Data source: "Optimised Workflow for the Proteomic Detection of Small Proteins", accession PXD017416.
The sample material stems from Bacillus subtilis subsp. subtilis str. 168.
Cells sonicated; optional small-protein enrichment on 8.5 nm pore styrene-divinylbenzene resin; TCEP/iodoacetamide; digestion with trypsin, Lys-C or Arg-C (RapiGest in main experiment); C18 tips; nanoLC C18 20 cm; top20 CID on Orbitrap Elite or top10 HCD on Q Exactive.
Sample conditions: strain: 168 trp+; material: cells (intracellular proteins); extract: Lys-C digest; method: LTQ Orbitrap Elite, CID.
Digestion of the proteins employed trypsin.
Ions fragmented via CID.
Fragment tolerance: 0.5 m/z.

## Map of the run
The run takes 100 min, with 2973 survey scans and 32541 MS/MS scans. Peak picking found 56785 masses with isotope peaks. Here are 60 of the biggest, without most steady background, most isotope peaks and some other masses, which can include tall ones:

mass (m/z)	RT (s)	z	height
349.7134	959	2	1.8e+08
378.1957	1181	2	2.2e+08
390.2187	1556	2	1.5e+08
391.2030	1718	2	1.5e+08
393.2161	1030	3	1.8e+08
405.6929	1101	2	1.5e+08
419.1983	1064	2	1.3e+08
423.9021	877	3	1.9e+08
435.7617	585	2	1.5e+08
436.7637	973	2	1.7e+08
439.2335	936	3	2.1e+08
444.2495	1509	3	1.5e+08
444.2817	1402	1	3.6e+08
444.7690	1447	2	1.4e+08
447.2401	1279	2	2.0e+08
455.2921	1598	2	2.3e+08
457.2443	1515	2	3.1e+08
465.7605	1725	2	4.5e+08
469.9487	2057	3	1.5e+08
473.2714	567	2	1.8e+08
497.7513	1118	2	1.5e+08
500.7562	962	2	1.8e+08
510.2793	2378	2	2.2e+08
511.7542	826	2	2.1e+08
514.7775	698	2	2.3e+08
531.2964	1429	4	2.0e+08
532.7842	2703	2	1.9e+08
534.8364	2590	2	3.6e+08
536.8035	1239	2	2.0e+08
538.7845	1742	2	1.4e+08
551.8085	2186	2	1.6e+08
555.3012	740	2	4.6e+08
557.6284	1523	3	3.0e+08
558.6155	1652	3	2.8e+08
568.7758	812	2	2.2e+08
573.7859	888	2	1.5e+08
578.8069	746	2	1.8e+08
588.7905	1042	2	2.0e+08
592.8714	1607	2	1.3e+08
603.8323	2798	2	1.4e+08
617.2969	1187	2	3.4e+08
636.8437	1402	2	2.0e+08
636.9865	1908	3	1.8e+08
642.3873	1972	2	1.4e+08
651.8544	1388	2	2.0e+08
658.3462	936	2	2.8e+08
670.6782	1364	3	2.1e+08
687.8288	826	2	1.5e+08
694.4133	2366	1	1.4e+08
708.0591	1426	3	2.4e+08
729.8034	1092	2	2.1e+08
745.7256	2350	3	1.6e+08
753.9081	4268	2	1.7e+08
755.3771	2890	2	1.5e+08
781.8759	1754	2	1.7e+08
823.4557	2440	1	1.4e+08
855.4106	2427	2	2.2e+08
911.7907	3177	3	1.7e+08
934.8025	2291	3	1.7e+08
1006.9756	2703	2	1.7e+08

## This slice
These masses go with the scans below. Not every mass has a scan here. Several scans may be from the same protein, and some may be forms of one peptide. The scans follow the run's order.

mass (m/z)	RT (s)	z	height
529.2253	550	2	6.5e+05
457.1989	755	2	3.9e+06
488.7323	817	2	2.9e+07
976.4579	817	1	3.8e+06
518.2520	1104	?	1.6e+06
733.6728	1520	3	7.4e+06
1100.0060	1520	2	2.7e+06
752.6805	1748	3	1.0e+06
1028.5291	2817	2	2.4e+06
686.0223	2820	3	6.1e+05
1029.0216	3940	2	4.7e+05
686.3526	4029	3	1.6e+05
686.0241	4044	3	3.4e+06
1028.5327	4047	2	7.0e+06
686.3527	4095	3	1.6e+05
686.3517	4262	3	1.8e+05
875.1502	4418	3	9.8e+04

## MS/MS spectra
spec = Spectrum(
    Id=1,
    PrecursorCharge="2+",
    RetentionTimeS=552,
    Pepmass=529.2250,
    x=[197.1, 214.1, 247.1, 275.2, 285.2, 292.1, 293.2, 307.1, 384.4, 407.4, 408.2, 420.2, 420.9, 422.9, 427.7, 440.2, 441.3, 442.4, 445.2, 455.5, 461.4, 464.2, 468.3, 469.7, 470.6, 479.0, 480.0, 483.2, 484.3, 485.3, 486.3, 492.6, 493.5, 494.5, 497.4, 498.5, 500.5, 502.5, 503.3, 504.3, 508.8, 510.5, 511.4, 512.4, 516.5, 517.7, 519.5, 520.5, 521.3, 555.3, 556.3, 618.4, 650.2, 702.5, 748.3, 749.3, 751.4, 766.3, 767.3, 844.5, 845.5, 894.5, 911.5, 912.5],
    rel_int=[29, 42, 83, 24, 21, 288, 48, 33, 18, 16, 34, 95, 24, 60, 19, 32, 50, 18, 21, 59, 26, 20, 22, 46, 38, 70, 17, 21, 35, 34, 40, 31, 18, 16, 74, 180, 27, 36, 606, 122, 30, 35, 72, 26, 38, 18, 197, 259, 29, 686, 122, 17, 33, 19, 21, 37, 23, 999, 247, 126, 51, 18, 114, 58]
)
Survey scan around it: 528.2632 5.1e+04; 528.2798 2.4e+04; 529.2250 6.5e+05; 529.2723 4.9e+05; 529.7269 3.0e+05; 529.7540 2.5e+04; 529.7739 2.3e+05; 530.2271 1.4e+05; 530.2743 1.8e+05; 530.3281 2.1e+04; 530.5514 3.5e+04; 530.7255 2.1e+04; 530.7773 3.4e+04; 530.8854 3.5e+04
ID: YKPNM(+15.99)TC(+57.02)Q
Conf.: firm, 99%
Peak assignments: y6 766.3, y4 555.3, b4 503.3, b2 292.1, prec-H2O^2+ 520.5, y6 isotope 767.3, b4 isotope 504.3, y4 isotope 556.3, b7 911.5, b7 isotope 912.5, b4-NH3 486.3, y6-NH3 749.3, y3 408.2, y2 307.1, b2-NH3 275.2, b6 751.4, y6-H2O 748.3

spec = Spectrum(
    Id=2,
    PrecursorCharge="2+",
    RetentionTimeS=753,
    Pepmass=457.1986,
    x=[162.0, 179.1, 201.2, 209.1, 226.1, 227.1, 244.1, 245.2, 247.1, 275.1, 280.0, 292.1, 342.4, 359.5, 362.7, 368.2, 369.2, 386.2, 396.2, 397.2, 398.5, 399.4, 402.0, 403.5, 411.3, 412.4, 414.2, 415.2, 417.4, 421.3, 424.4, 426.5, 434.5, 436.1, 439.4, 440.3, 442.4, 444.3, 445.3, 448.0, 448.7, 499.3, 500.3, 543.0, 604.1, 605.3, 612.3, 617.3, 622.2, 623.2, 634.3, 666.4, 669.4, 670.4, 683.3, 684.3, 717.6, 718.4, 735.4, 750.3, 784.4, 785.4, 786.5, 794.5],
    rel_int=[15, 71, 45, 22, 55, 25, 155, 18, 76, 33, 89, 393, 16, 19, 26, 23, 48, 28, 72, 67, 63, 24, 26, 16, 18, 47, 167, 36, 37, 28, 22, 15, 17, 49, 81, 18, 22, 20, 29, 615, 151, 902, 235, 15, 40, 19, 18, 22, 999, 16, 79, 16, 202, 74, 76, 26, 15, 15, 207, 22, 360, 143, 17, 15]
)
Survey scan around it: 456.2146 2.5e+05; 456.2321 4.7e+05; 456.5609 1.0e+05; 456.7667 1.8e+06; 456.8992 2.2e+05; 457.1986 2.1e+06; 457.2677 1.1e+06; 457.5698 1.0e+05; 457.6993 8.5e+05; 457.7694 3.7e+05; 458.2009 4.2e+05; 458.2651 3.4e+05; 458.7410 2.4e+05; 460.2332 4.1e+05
ID: YKPNMTC(+57.02)
Conf.: firm, 98%
Peak assignments: y5 622.2, prec-H2O^2+ 448.0, b2 292.1, b6 735.4, y2 280.0, b5 634.3, y1 179.1, b2-NH3 275.1, y6 750.3, b5-NH3 617.3, y5 isotope 623.2

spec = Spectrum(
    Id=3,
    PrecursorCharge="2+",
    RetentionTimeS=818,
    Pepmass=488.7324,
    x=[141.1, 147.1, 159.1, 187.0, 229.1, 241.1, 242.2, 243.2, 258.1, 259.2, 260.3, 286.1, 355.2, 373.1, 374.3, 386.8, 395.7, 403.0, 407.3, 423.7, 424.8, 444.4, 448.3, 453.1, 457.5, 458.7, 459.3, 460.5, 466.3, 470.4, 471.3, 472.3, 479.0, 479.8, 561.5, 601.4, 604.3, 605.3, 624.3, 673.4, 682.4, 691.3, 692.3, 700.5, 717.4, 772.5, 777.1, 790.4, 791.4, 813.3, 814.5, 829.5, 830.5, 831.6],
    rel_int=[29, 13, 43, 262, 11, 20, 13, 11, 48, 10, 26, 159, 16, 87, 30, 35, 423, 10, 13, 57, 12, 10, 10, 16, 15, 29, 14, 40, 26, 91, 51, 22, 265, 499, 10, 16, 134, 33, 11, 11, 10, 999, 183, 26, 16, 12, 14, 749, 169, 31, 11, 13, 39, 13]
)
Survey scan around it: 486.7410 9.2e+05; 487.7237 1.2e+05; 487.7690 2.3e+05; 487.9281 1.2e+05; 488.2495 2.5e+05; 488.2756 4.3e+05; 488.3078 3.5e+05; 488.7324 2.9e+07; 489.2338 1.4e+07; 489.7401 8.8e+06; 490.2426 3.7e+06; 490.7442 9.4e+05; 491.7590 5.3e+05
ID: GEVSDDNLK
Conf.: firm, 99%
Peak assignments: y6 691.3, y7 790.4, prec-H2O^2+ 479.8, y7^2+ 395.7, b2 187.0, y6 isotope 692.3, y7 isotope 791.4, b3 286.1, y5 604.3, b4 373.1, a3 258.1, a2 159.1, b8 830.5, y7-H2O^2+ 386.8, y5 isotope 605.3, b8-NH3 813.3, y3 374.3, y2 260.3, b8 isotope 831.6, b8-NH3 isotope 814.5

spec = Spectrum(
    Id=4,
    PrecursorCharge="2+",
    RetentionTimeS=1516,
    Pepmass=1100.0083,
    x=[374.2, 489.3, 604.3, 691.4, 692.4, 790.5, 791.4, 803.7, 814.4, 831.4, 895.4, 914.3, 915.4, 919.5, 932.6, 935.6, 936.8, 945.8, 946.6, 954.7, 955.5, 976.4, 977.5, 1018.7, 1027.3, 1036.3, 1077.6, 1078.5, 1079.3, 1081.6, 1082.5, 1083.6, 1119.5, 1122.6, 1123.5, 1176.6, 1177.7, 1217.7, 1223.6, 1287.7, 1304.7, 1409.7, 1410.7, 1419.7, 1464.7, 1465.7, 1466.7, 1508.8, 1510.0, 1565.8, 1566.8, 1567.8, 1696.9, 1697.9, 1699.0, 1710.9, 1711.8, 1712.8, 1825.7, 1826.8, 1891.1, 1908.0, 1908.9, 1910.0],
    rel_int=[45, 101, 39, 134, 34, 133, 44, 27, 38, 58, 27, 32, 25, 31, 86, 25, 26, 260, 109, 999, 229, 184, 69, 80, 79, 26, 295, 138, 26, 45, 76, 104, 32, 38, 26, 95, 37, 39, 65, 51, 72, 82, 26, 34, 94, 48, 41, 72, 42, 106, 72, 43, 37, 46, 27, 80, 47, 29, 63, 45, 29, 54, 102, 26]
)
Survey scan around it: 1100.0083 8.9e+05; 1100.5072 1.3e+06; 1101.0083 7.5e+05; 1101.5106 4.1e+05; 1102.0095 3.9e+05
Compared with scan 3, the neutral mass is about 1222.55 Da heavier. The peaks in common include scan 3's y3, y5, y6 and y7. Moved by the same mass: that scan's b2 to 1409.7 (b12 here), b3 to 1508.8 (b13 here).
ID: YKPNMTC(+57.02)QVTGEVSDDNLK
Conf.: firm, 99%
Peak assignments: y17^2+ 954.7, y10 1077.6, y9 976.4, y10 isotope 1078.5, y6 691.4, y7 790.5, y14 1565.8, y4 489.3, y11 1176.6, y13 1464.7, b12 1409.7, b15 1710.9, y14 isotope 1566.8, y12 1304.7, b13 1508.8, y9 isotope 977.5, b10 1223.6, b16 1825.7, y17 1908.0, y12-NH3 1287.7, y13 isotope 1465.7, b15 isotope 1711.8, y15 isotope 1697.9, b16 isotope 1826.8, y3 374.2, y7 isotope 791.4, y5 604.3, b9 1122.6, y15 1696.9, y11 isotope 1177.7, y6 isotope 692.4, y8 919.5, b7 895.4, b9 isotope 1123.5, b12 isotope 1410.7

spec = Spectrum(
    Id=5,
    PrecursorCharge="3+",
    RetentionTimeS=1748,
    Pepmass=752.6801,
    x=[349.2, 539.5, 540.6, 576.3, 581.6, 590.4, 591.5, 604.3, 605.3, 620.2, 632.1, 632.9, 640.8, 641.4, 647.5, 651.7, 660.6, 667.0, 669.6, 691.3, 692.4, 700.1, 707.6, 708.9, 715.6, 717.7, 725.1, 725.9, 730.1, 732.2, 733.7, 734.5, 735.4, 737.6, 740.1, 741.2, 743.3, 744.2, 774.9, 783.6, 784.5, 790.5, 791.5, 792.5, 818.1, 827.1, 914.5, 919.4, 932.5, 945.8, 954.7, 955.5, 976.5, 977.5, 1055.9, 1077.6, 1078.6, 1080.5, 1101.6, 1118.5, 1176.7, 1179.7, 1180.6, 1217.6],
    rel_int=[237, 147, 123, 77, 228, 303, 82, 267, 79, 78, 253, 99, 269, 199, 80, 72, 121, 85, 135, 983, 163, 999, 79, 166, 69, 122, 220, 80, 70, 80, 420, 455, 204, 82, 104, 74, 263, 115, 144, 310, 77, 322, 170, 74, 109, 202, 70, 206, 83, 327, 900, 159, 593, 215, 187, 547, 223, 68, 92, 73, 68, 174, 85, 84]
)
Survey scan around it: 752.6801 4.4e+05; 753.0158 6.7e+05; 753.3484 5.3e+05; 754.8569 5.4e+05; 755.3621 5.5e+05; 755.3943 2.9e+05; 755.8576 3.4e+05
ID: (+57.02)-YKPNMTC(+57.02)QVTGEVSDDNLK
Conf.: tentative, 40%
Competing matches: YK(+57.02)PNMTC(+57.02)QVTGEVSDDNLK, speculative, 15%; YKPNM(+57.02)TC(+57.02)QVTGEVSDDNLK, speculative, 5%
The site of the modification is ambiguous.
Peak assignments under the best match: y6 or b5 691.3, y17^2+ 954.7, y9 976.5, y10 1077.6, b12^2+ 733.7, y7 790.5, y14^2+ or b13^2+ 783.6, b9^2+ 590.4, b10^2+ 640.8, y5 604.3, b10-H2O^2+ 632.1, b2 349.2, y10 isotope 1078.6, y9 isotope 977.5, y8 919.4, b14^2+ 827.1, b9 1179.7, y7 isotope 791.5, y10^2+ 539.5, b11^2+ 669.6, b14-H2O^2+ 818.1, b9 isotope 1180.6, y5 isotope 605.3, b8 1080.5, y11 1176.7

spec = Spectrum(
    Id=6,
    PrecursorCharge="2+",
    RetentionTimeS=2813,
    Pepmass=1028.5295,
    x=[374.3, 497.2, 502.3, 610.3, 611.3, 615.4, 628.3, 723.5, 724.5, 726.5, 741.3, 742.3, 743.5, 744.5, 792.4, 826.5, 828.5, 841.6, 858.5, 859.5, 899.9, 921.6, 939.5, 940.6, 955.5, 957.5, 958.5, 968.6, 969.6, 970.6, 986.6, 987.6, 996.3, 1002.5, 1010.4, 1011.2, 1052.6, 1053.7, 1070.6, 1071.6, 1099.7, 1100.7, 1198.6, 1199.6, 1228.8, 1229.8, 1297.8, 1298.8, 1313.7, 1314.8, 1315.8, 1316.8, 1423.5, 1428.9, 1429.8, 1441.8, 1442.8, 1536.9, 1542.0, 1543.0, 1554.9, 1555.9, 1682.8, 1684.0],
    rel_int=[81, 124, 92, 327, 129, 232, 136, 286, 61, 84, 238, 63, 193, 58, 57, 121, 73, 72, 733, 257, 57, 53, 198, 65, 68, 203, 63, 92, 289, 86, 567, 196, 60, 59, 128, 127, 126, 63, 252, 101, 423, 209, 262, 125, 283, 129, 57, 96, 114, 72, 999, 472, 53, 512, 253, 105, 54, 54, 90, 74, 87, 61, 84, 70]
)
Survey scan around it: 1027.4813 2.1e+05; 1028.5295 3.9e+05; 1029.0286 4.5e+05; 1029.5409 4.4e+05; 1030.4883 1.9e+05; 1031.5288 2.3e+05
ID: EGAEQIISEIQN(+0.98)QLQNLK
Conf.: good, 85%
Competing matches: EGAEQIISEIQNQ(+0.98)LQNLK, speculative, 15%
The site of the modification is ambiguous.
Peak assignments under the best match: y11 1315.8, y7 858.5, y8 986.6, y12 1428.9, y11 isotope 1316.8, y9 1099.7, b6-H2O 610.3, y8-NH3 969.6, b7-H2O 723.5, y10 1228.8, b11 1198.6, y7 isotope 859.5, y12 isotope 1429.8, b10 1070.6, b7 741.3, y5 615.4, y9 isotope 1100.7, b9 957.5, b9-H2O 939.5, y8 isotope 987.6, y6 743.5, b6 628.3, y10 isotope 1229.8, b10-H2O 1052.6, b11 isotope 1199.6, b5-H2O 497.2, b12 1313.7, b13 1441.8, b10 isotope 1071.6, y11-NH3 1298.8, y8-H2O 968.6, y4 502.3, y13 1542.0, b14 1554.9, y8-NH3 isotope 970.6, b15 1682.8, y6-NH3 726.5, y3 374.3, y13 isotope 1543.0, b8 828.5, y7-NH3 841.6, b12 isotope 1314.8, b15 isotope 1684.0, b9 isotope 958.5, b7 isotope 742.3, b14 isotope 1555.9, y6 isotope 744.5, y11-H2O 1297.8, b13 isotope 1442.8, b14-H2O 1536.9

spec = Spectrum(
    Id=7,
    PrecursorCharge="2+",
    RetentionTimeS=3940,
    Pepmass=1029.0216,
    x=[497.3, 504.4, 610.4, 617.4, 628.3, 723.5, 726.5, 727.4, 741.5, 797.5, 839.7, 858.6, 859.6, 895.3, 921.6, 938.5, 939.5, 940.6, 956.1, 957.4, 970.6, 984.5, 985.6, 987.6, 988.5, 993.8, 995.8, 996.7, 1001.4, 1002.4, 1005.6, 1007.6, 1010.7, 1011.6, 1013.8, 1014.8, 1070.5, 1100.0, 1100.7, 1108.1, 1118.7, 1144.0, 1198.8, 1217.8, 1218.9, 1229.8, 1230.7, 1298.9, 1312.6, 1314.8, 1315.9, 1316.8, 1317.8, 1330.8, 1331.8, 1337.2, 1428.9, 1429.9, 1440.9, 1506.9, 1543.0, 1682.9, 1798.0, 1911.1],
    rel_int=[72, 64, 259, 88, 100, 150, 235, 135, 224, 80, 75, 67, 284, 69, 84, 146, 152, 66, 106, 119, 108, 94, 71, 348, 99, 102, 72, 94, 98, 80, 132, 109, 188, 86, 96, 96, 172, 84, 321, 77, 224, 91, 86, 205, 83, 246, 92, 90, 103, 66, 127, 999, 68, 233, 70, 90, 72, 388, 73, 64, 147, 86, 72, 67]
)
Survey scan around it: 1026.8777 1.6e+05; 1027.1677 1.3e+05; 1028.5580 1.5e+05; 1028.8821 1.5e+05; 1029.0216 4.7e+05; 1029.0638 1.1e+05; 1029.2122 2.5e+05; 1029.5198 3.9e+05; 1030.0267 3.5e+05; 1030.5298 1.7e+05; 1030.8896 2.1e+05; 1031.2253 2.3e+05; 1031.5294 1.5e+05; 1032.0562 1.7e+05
Compared with scan 6, the neutral mass is about 0.98 Da heavier. Recurring here: scan 6's b6, b7, b11 and b15.
ID: EGAEQIISEIQNQLQ(+0.98)N(+0.98)LK
Conf.: good, 95%
Peak assignments: y11 1316.8, y12 1429.9, y8 987.6, y9 1100.7, y7 859.6, b6-H2O 610.4, y10 1229.8, b7 741.5, b9-H2O 939.5, b7-H2O 723.5, y13 1543.0, y8-NH3 970.6, b12 1312.6, b6 628.3, y8 isotope 988.5, y10 isotope 1230.7, y5 617.4, b11 1198.8, b15 1682.9, b13 1440.9, b5-H2O 497.3, b16 1798.0, y11 isotope 1317.8, y4 504.4

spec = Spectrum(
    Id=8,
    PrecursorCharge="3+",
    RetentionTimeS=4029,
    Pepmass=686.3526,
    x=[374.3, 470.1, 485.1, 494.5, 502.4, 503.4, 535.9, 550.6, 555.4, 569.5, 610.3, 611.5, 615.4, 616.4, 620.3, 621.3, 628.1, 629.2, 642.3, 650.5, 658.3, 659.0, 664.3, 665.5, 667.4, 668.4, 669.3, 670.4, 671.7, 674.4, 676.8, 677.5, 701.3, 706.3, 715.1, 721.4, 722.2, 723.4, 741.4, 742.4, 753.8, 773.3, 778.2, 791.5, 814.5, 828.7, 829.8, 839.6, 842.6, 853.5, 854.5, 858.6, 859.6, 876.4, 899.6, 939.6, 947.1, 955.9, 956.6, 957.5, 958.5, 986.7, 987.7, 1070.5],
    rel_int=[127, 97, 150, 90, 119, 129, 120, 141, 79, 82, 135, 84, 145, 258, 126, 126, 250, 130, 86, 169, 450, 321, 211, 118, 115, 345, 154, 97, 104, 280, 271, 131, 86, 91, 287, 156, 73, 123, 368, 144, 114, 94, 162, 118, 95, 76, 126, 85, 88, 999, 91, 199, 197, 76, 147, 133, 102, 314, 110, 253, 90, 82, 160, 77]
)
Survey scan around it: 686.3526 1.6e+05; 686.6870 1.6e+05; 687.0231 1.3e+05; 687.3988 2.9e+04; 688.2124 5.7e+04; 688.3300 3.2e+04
ID: EGAEQIISEIQN(+0.98)QLQ(+0.98)NLK
Conf.: speculative, 25%
Competing matches: EGAEQIISEIQNQ(+0.98)LQ(+0.98)NLK, speculative, 20%; EGAEQIISEIQ(+0.98)NQLQ(+0.98)NLK, speculative, 15%; EGAEQIISEIQ(+0.98)N(+0.98)QLQNLK, speculative, 10%
The site of the modification is ambiguous.
Peak assignments under the best match: b7 741.4, b17^2+ 955.9, y5 616.4, b9 957.5, b14^2+ 778.2, y8 987.7, b13^2+ 721.4, b16^2+ 899.6, y10^2+ 615.4, b7 isotope 742.4, b6-H2O 610.3, y4 503.4, y3 374.3, b7-H2O 723.4, b10^2+ 535.9, b9 isotope 958.5, y8^2+ 494.5, b15^2+ 842.6, b10 1070.5, b8 828.7

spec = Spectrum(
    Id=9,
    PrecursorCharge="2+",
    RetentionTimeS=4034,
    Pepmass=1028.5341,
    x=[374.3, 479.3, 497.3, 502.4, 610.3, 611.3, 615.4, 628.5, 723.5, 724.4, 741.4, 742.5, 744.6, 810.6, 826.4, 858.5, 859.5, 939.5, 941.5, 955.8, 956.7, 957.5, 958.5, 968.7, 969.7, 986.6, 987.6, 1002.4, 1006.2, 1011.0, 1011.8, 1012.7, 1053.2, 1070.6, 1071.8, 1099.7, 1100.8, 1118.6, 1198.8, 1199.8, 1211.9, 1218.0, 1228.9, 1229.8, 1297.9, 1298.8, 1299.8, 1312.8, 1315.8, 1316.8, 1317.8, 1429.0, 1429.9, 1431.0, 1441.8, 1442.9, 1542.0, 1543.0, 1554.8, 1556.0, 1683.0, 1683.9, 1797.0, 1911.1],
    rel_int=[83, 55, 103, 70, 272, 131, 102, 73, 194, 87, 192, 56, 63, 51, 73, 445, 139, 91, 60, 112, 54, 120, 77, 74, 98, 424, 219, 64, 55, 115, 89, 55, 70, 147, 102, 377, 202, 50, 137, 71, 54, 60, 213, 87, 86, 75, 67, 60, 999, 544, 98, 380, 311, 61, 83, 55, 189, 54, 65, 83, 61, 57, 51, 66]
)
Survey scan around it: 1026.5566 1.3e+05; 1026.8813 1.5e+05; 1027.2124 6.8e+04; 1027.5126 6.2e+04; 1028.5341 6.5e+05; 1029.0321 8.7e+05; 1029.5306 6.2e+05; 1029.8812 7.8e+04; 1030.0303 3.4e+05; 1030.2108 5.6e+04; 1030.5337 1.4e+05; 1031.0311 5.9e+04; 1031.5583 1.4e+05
Same precursor as scan 6, but 20 min later. A modification may sit on another residue here, which would move the fragments between the two sites. Recurring here: scan 6's y5, y7, y8, y9, y10, y11, y12 and y13.
ID: EGAEQIISEIQNQ(+0.98)LQNLK
Conf.: good, 90%
Competing matches: EGAEQIISEIQN(+0.98)QLQNLK, speculative, 5%
The site of the modification is ambiguous.
Peak assignments under the best match: y11 1315.8, y11 isotope 1316.8, y7 858.5, y8 986.6, y12 1429.0, y9 1099.7, y12 isotope 1429.9, b6-H2O 610.3, y8 isotope 987.6, y10 1228.9, y9 isotope 1100.8, b7-H2O 723.5, b7 741.4, y13 1542.0, b10 1070.6, y7 isotope 859.5, b11 1198.8, b9 957.5, b5-H2O 497.3, y5 615.4, b10 isotope 1071.8, y8-NH3 969.7, b9-H2O 939.5, y10 isotope 1229.8, y3 374.3, b13 1441.8, b9 isotope 958.5, y8-H2O 968.7, b6 628.5, b11 isotope 1199.8, y4 502.4, b14 1554.8, y6 744.6, b15 1683.0, b12 1312.8, b15 isotope 1683.9, b7 isotope 742.5, b13 isotope 1442.9, y13 isotope 1543.0, b8-H2O 810.6, b16 1797.0

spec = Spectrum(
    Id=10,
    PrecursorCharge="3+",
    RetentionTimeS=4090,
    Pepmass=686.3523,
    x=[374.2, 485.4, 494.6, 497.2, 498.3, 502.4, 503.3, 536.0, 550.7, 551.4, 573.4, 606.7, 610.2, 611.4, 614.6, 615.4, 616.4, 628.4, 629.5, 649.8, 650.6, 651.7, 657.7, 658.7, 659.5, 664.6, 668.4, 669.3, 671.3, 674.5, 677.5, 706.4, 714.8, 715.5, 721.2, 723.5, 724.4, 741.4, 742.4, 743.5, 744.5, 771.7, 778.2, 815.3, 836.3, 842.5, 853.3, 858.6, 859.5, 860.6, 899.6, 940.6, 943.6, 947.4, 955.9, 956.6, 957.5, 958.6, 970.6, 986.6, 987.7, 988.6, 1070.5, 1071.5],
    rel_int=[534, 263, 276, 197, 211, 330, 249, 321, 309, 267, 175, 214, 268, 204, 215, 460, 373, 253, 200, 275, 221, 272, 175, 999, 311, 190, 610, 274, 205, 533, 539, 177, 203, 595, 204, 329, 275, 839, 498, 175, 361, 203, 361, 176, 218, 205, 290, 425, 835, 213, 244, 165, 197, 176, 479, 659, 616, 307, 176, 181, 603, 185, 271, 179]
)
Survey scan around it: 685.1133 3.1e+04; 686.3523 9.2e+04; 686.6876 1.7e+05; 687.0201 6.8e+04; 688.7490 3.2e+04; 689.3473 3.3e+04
ID: EGAEQIISEIQN(+0.98)QLQ(+0.98)NLK
Conf.: tentative, 45%
Competing matches: EGAEQIISEIQ(+0.98)NQLQ(+0.98)NLK, speculative, 25%; EGAEQIISEIQN(+0.98)Q(+0.98)LQNLK, speculative, 5%; EGAEQIISEIQN(+0.98)QLQN(+0.98)LK, speculative, 5%
The site of the modification is ambiguous.
Peak assignments under the best match: b7 741.4, y7 859.5, y8 987.7, y12^2+ 715.5, y3 374.2, b7 isotope 742.4, b17^2+ 955.9, y10^2+ 615.4, y6 744.5, b14^2+ 778.2, b10^2+ 536.0, y9^2+ 550.7, b10 1070.5, b6 628.4, y4 503.3, b16^2+ 899.6, y14^2+ 836.3, y7 isotope 860.6, b5-NH3 498.3, b15^2+ or y7-NH3 842.5, b5-H2O 497.2, y8 isotope 988.6, b10 isotope 1071.5, y8-NH3 970.6, b12^2+ 657.7

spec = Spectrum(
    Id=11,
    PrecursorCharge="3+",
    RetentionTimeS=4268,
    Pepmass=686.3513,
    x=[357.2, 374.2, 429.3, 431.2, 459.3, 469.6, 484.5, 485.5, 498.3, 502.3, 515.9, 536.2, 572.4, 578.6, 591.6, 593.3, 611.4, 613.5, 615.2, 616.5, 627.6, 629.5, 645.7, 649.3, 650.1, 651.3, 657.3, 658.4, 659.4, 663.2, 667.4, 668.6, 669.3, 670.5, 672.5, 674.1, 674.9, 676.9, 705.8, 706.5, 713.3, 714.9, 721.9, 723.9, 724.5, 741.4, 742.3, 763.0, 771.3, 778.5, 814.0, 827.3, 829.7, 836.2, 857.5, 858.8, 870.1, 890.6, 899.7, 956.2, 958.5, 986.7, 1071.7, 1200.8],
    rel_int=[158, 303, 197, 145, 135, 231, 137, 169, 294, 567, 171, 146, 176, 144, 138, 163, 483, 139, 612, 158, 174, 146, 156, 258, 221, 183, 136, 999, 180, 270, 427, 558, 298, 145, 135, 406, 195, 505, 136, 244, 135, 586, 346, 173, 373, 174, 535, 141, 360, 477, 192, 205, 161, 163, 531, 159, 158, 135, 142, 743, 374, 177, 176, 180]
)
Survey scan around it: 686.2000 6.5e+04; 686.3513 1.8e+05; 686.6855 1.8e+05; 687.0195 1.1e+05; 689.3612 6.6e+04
Compared with scan 9, the neutral mass is about 0.98 Da heavier. Recurring here: scan 9's y3, y4 and y8.
ID: EGAEQ(+0.98)IISEIQ(+0.98)NQLQNLK
Conf.: good, 85%
Competing matches: EGAEQ(+0.98)IISEIQNQ(+0.98)LQNLK, speculative, 5%
The site of the modification is ambiguous.
Peak assignments under the best match: b17^2+ 956.2, y10^2+ or y5 615.2, y12^2+ 714.9, y4 502.3, b7 742.3, y7 857.5, b14^2+ 778.5, b9 958.5, y13^2+ 771.3, b13^2+ 721.9, y3 374.2, y7^2+ 429.3, y8 986.7, b10 1071.7, y14^2+ 836.2, y3-NH3 357.2, b10^2+ 536.2, b16^2+ 899.7, b16-H2O^2+ 890.6

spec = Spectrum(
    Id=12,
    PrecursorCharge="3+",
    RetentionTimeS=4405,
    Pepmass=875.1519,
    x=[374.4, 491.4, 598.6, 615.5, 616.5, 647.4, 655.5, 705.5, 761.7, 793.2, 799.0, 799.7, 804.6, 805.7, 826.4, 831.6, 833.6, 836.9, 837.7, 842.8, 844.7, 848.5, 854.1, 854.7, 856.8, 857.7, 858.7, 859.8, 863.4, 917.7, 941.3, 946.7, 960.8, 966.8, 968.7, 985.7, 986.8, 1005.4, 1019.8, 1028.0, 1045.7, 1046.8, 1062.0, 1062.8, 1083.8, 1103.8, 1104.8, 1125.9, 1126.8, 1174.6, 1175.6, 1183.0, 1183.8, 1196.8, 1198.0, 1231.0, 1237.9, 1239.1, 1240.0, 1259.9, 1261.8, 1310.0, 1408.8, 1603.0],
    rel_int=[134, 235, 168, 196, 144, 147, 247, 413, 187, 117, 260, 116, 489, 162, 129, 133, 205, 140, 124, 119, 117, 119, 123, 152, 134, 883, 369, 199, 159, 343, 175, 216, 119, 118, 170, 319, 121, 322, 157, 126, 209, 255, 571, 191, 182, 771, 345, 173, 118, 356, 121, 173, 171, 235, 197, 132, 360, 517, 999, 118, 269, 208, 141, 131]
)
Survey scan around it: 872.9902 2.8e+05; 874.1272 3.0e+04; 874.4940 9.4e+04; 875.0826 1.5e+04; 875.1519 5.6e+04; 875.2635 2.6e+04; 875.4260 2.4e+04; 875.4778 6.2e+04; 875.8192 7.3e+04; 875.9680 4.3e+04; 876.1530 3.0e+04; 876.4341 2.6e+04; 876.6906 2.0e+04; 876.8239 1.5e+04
Compared with scan 11, this peptide measures about 566.40 Da heavier. Shared peaks include scan 11's y3 and y7. Moved by the same mass, divided by the ion's charge: scan 11's b13^2+ to 1005.4 (b18^2+ here), b14^2+ to 1062.0 (b19^2+ here), b16^2+ to 1183.0 (b21^2+ here), b17^2+ to 1239.1 (b22^2+ here).
ID: (+27.99)-LVLSKEGAEQIISEIQNQLQNLK
Conf.: fair, 75%
Competing matches: LVLSK(+27.99)EGAEQIISEIQNQLQNLK, speculative, 5%
The site of the modification is ambiguous.
Peak assignments under the best match: y7 857.7, b19^2+ 1062.0, b22^2+ 1239.1, y7 isotope 858.7, b18^2+ 1005.4, y8 985.7, b12^2+ 655.5, b11 1196.8, b12 1310.0, y5 615.5, b10 1083.8, b17^2+ 941.3, b21^2+ 1183.0, b20^2+ 1125.9, y8-NH3 968.7, y3 374.4, y18^2+ 1028.0, y8 isotope 986.8

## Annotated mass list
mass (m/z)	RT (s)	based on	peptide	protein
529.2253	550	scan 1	YKPNM(+15.99)TC(+57.02)Q	abrB
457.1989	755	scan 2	YKPNMTC(+57.02)	abrB
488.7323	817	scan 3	GEVSDDNLK	abrB
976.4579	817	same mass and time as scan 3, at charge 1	GEVSDDNLK	abrB
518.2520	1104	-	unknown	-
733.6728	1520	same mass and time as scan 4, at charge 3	YKPNMTC(+57.02)QVTGEVSDDNLK	abrB
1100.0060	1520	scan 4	YKPNMTC(+57.02)QVTGEVSDDNLK	abrB
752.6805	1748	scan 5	(+57.02)-YKPNMTC(+57.02)QVTGEVSDDNLK (only a guess)	abrB, if the peptide is right
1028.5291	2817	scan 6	EGAEQIISEIQN(+0.98)QLQNLK (site uncertain)	abrB
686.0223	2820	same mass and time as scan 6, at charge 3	EGAEQIISEIQN(+0.98)QLQNLK (site uncertain)	abrB
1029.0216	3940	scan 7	EGAEQIISEIQNQLQ(+0.98)N(+0.98)LK	abrB
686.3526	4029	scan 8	EGAEQIISEIQN(+0.98)QLQ(+0.98)NLK (only a guess)	abrB, if the peptide is right
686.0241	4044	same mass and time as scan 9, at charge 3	EGAEQIISEIQNQ(+0.98)LQNLK (site uncertain)	abrB
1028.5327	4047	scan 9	EGAEQIISEIQNQ(+0.98)LQNLK (site uncertain)	abrB
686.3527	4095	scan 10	EGAEQIISEIQN(+0.98)QLQ(+0.98)NLK (site uncertain)	abrB
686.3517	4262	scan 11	EGAEQ(+0.98)IISEIQ(+0.98)NQLQNLK (site uncertain)	abrB
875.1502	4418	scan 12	(+27.99)-LVLSKEGAEQIISEIQNQLQNLK (uncertain)	abrB, if the peptide is right

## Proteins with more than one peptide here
- Scans 1, 2, 3, 4, 6, 7, 9, 10 and 11: 5 peptides of Transition state regulatory protein AbrB (abrB, P08874). These scans cover residues 50-68 and 79-96 of its 96 residues. Scans 5, 8 and 12 may belong here too.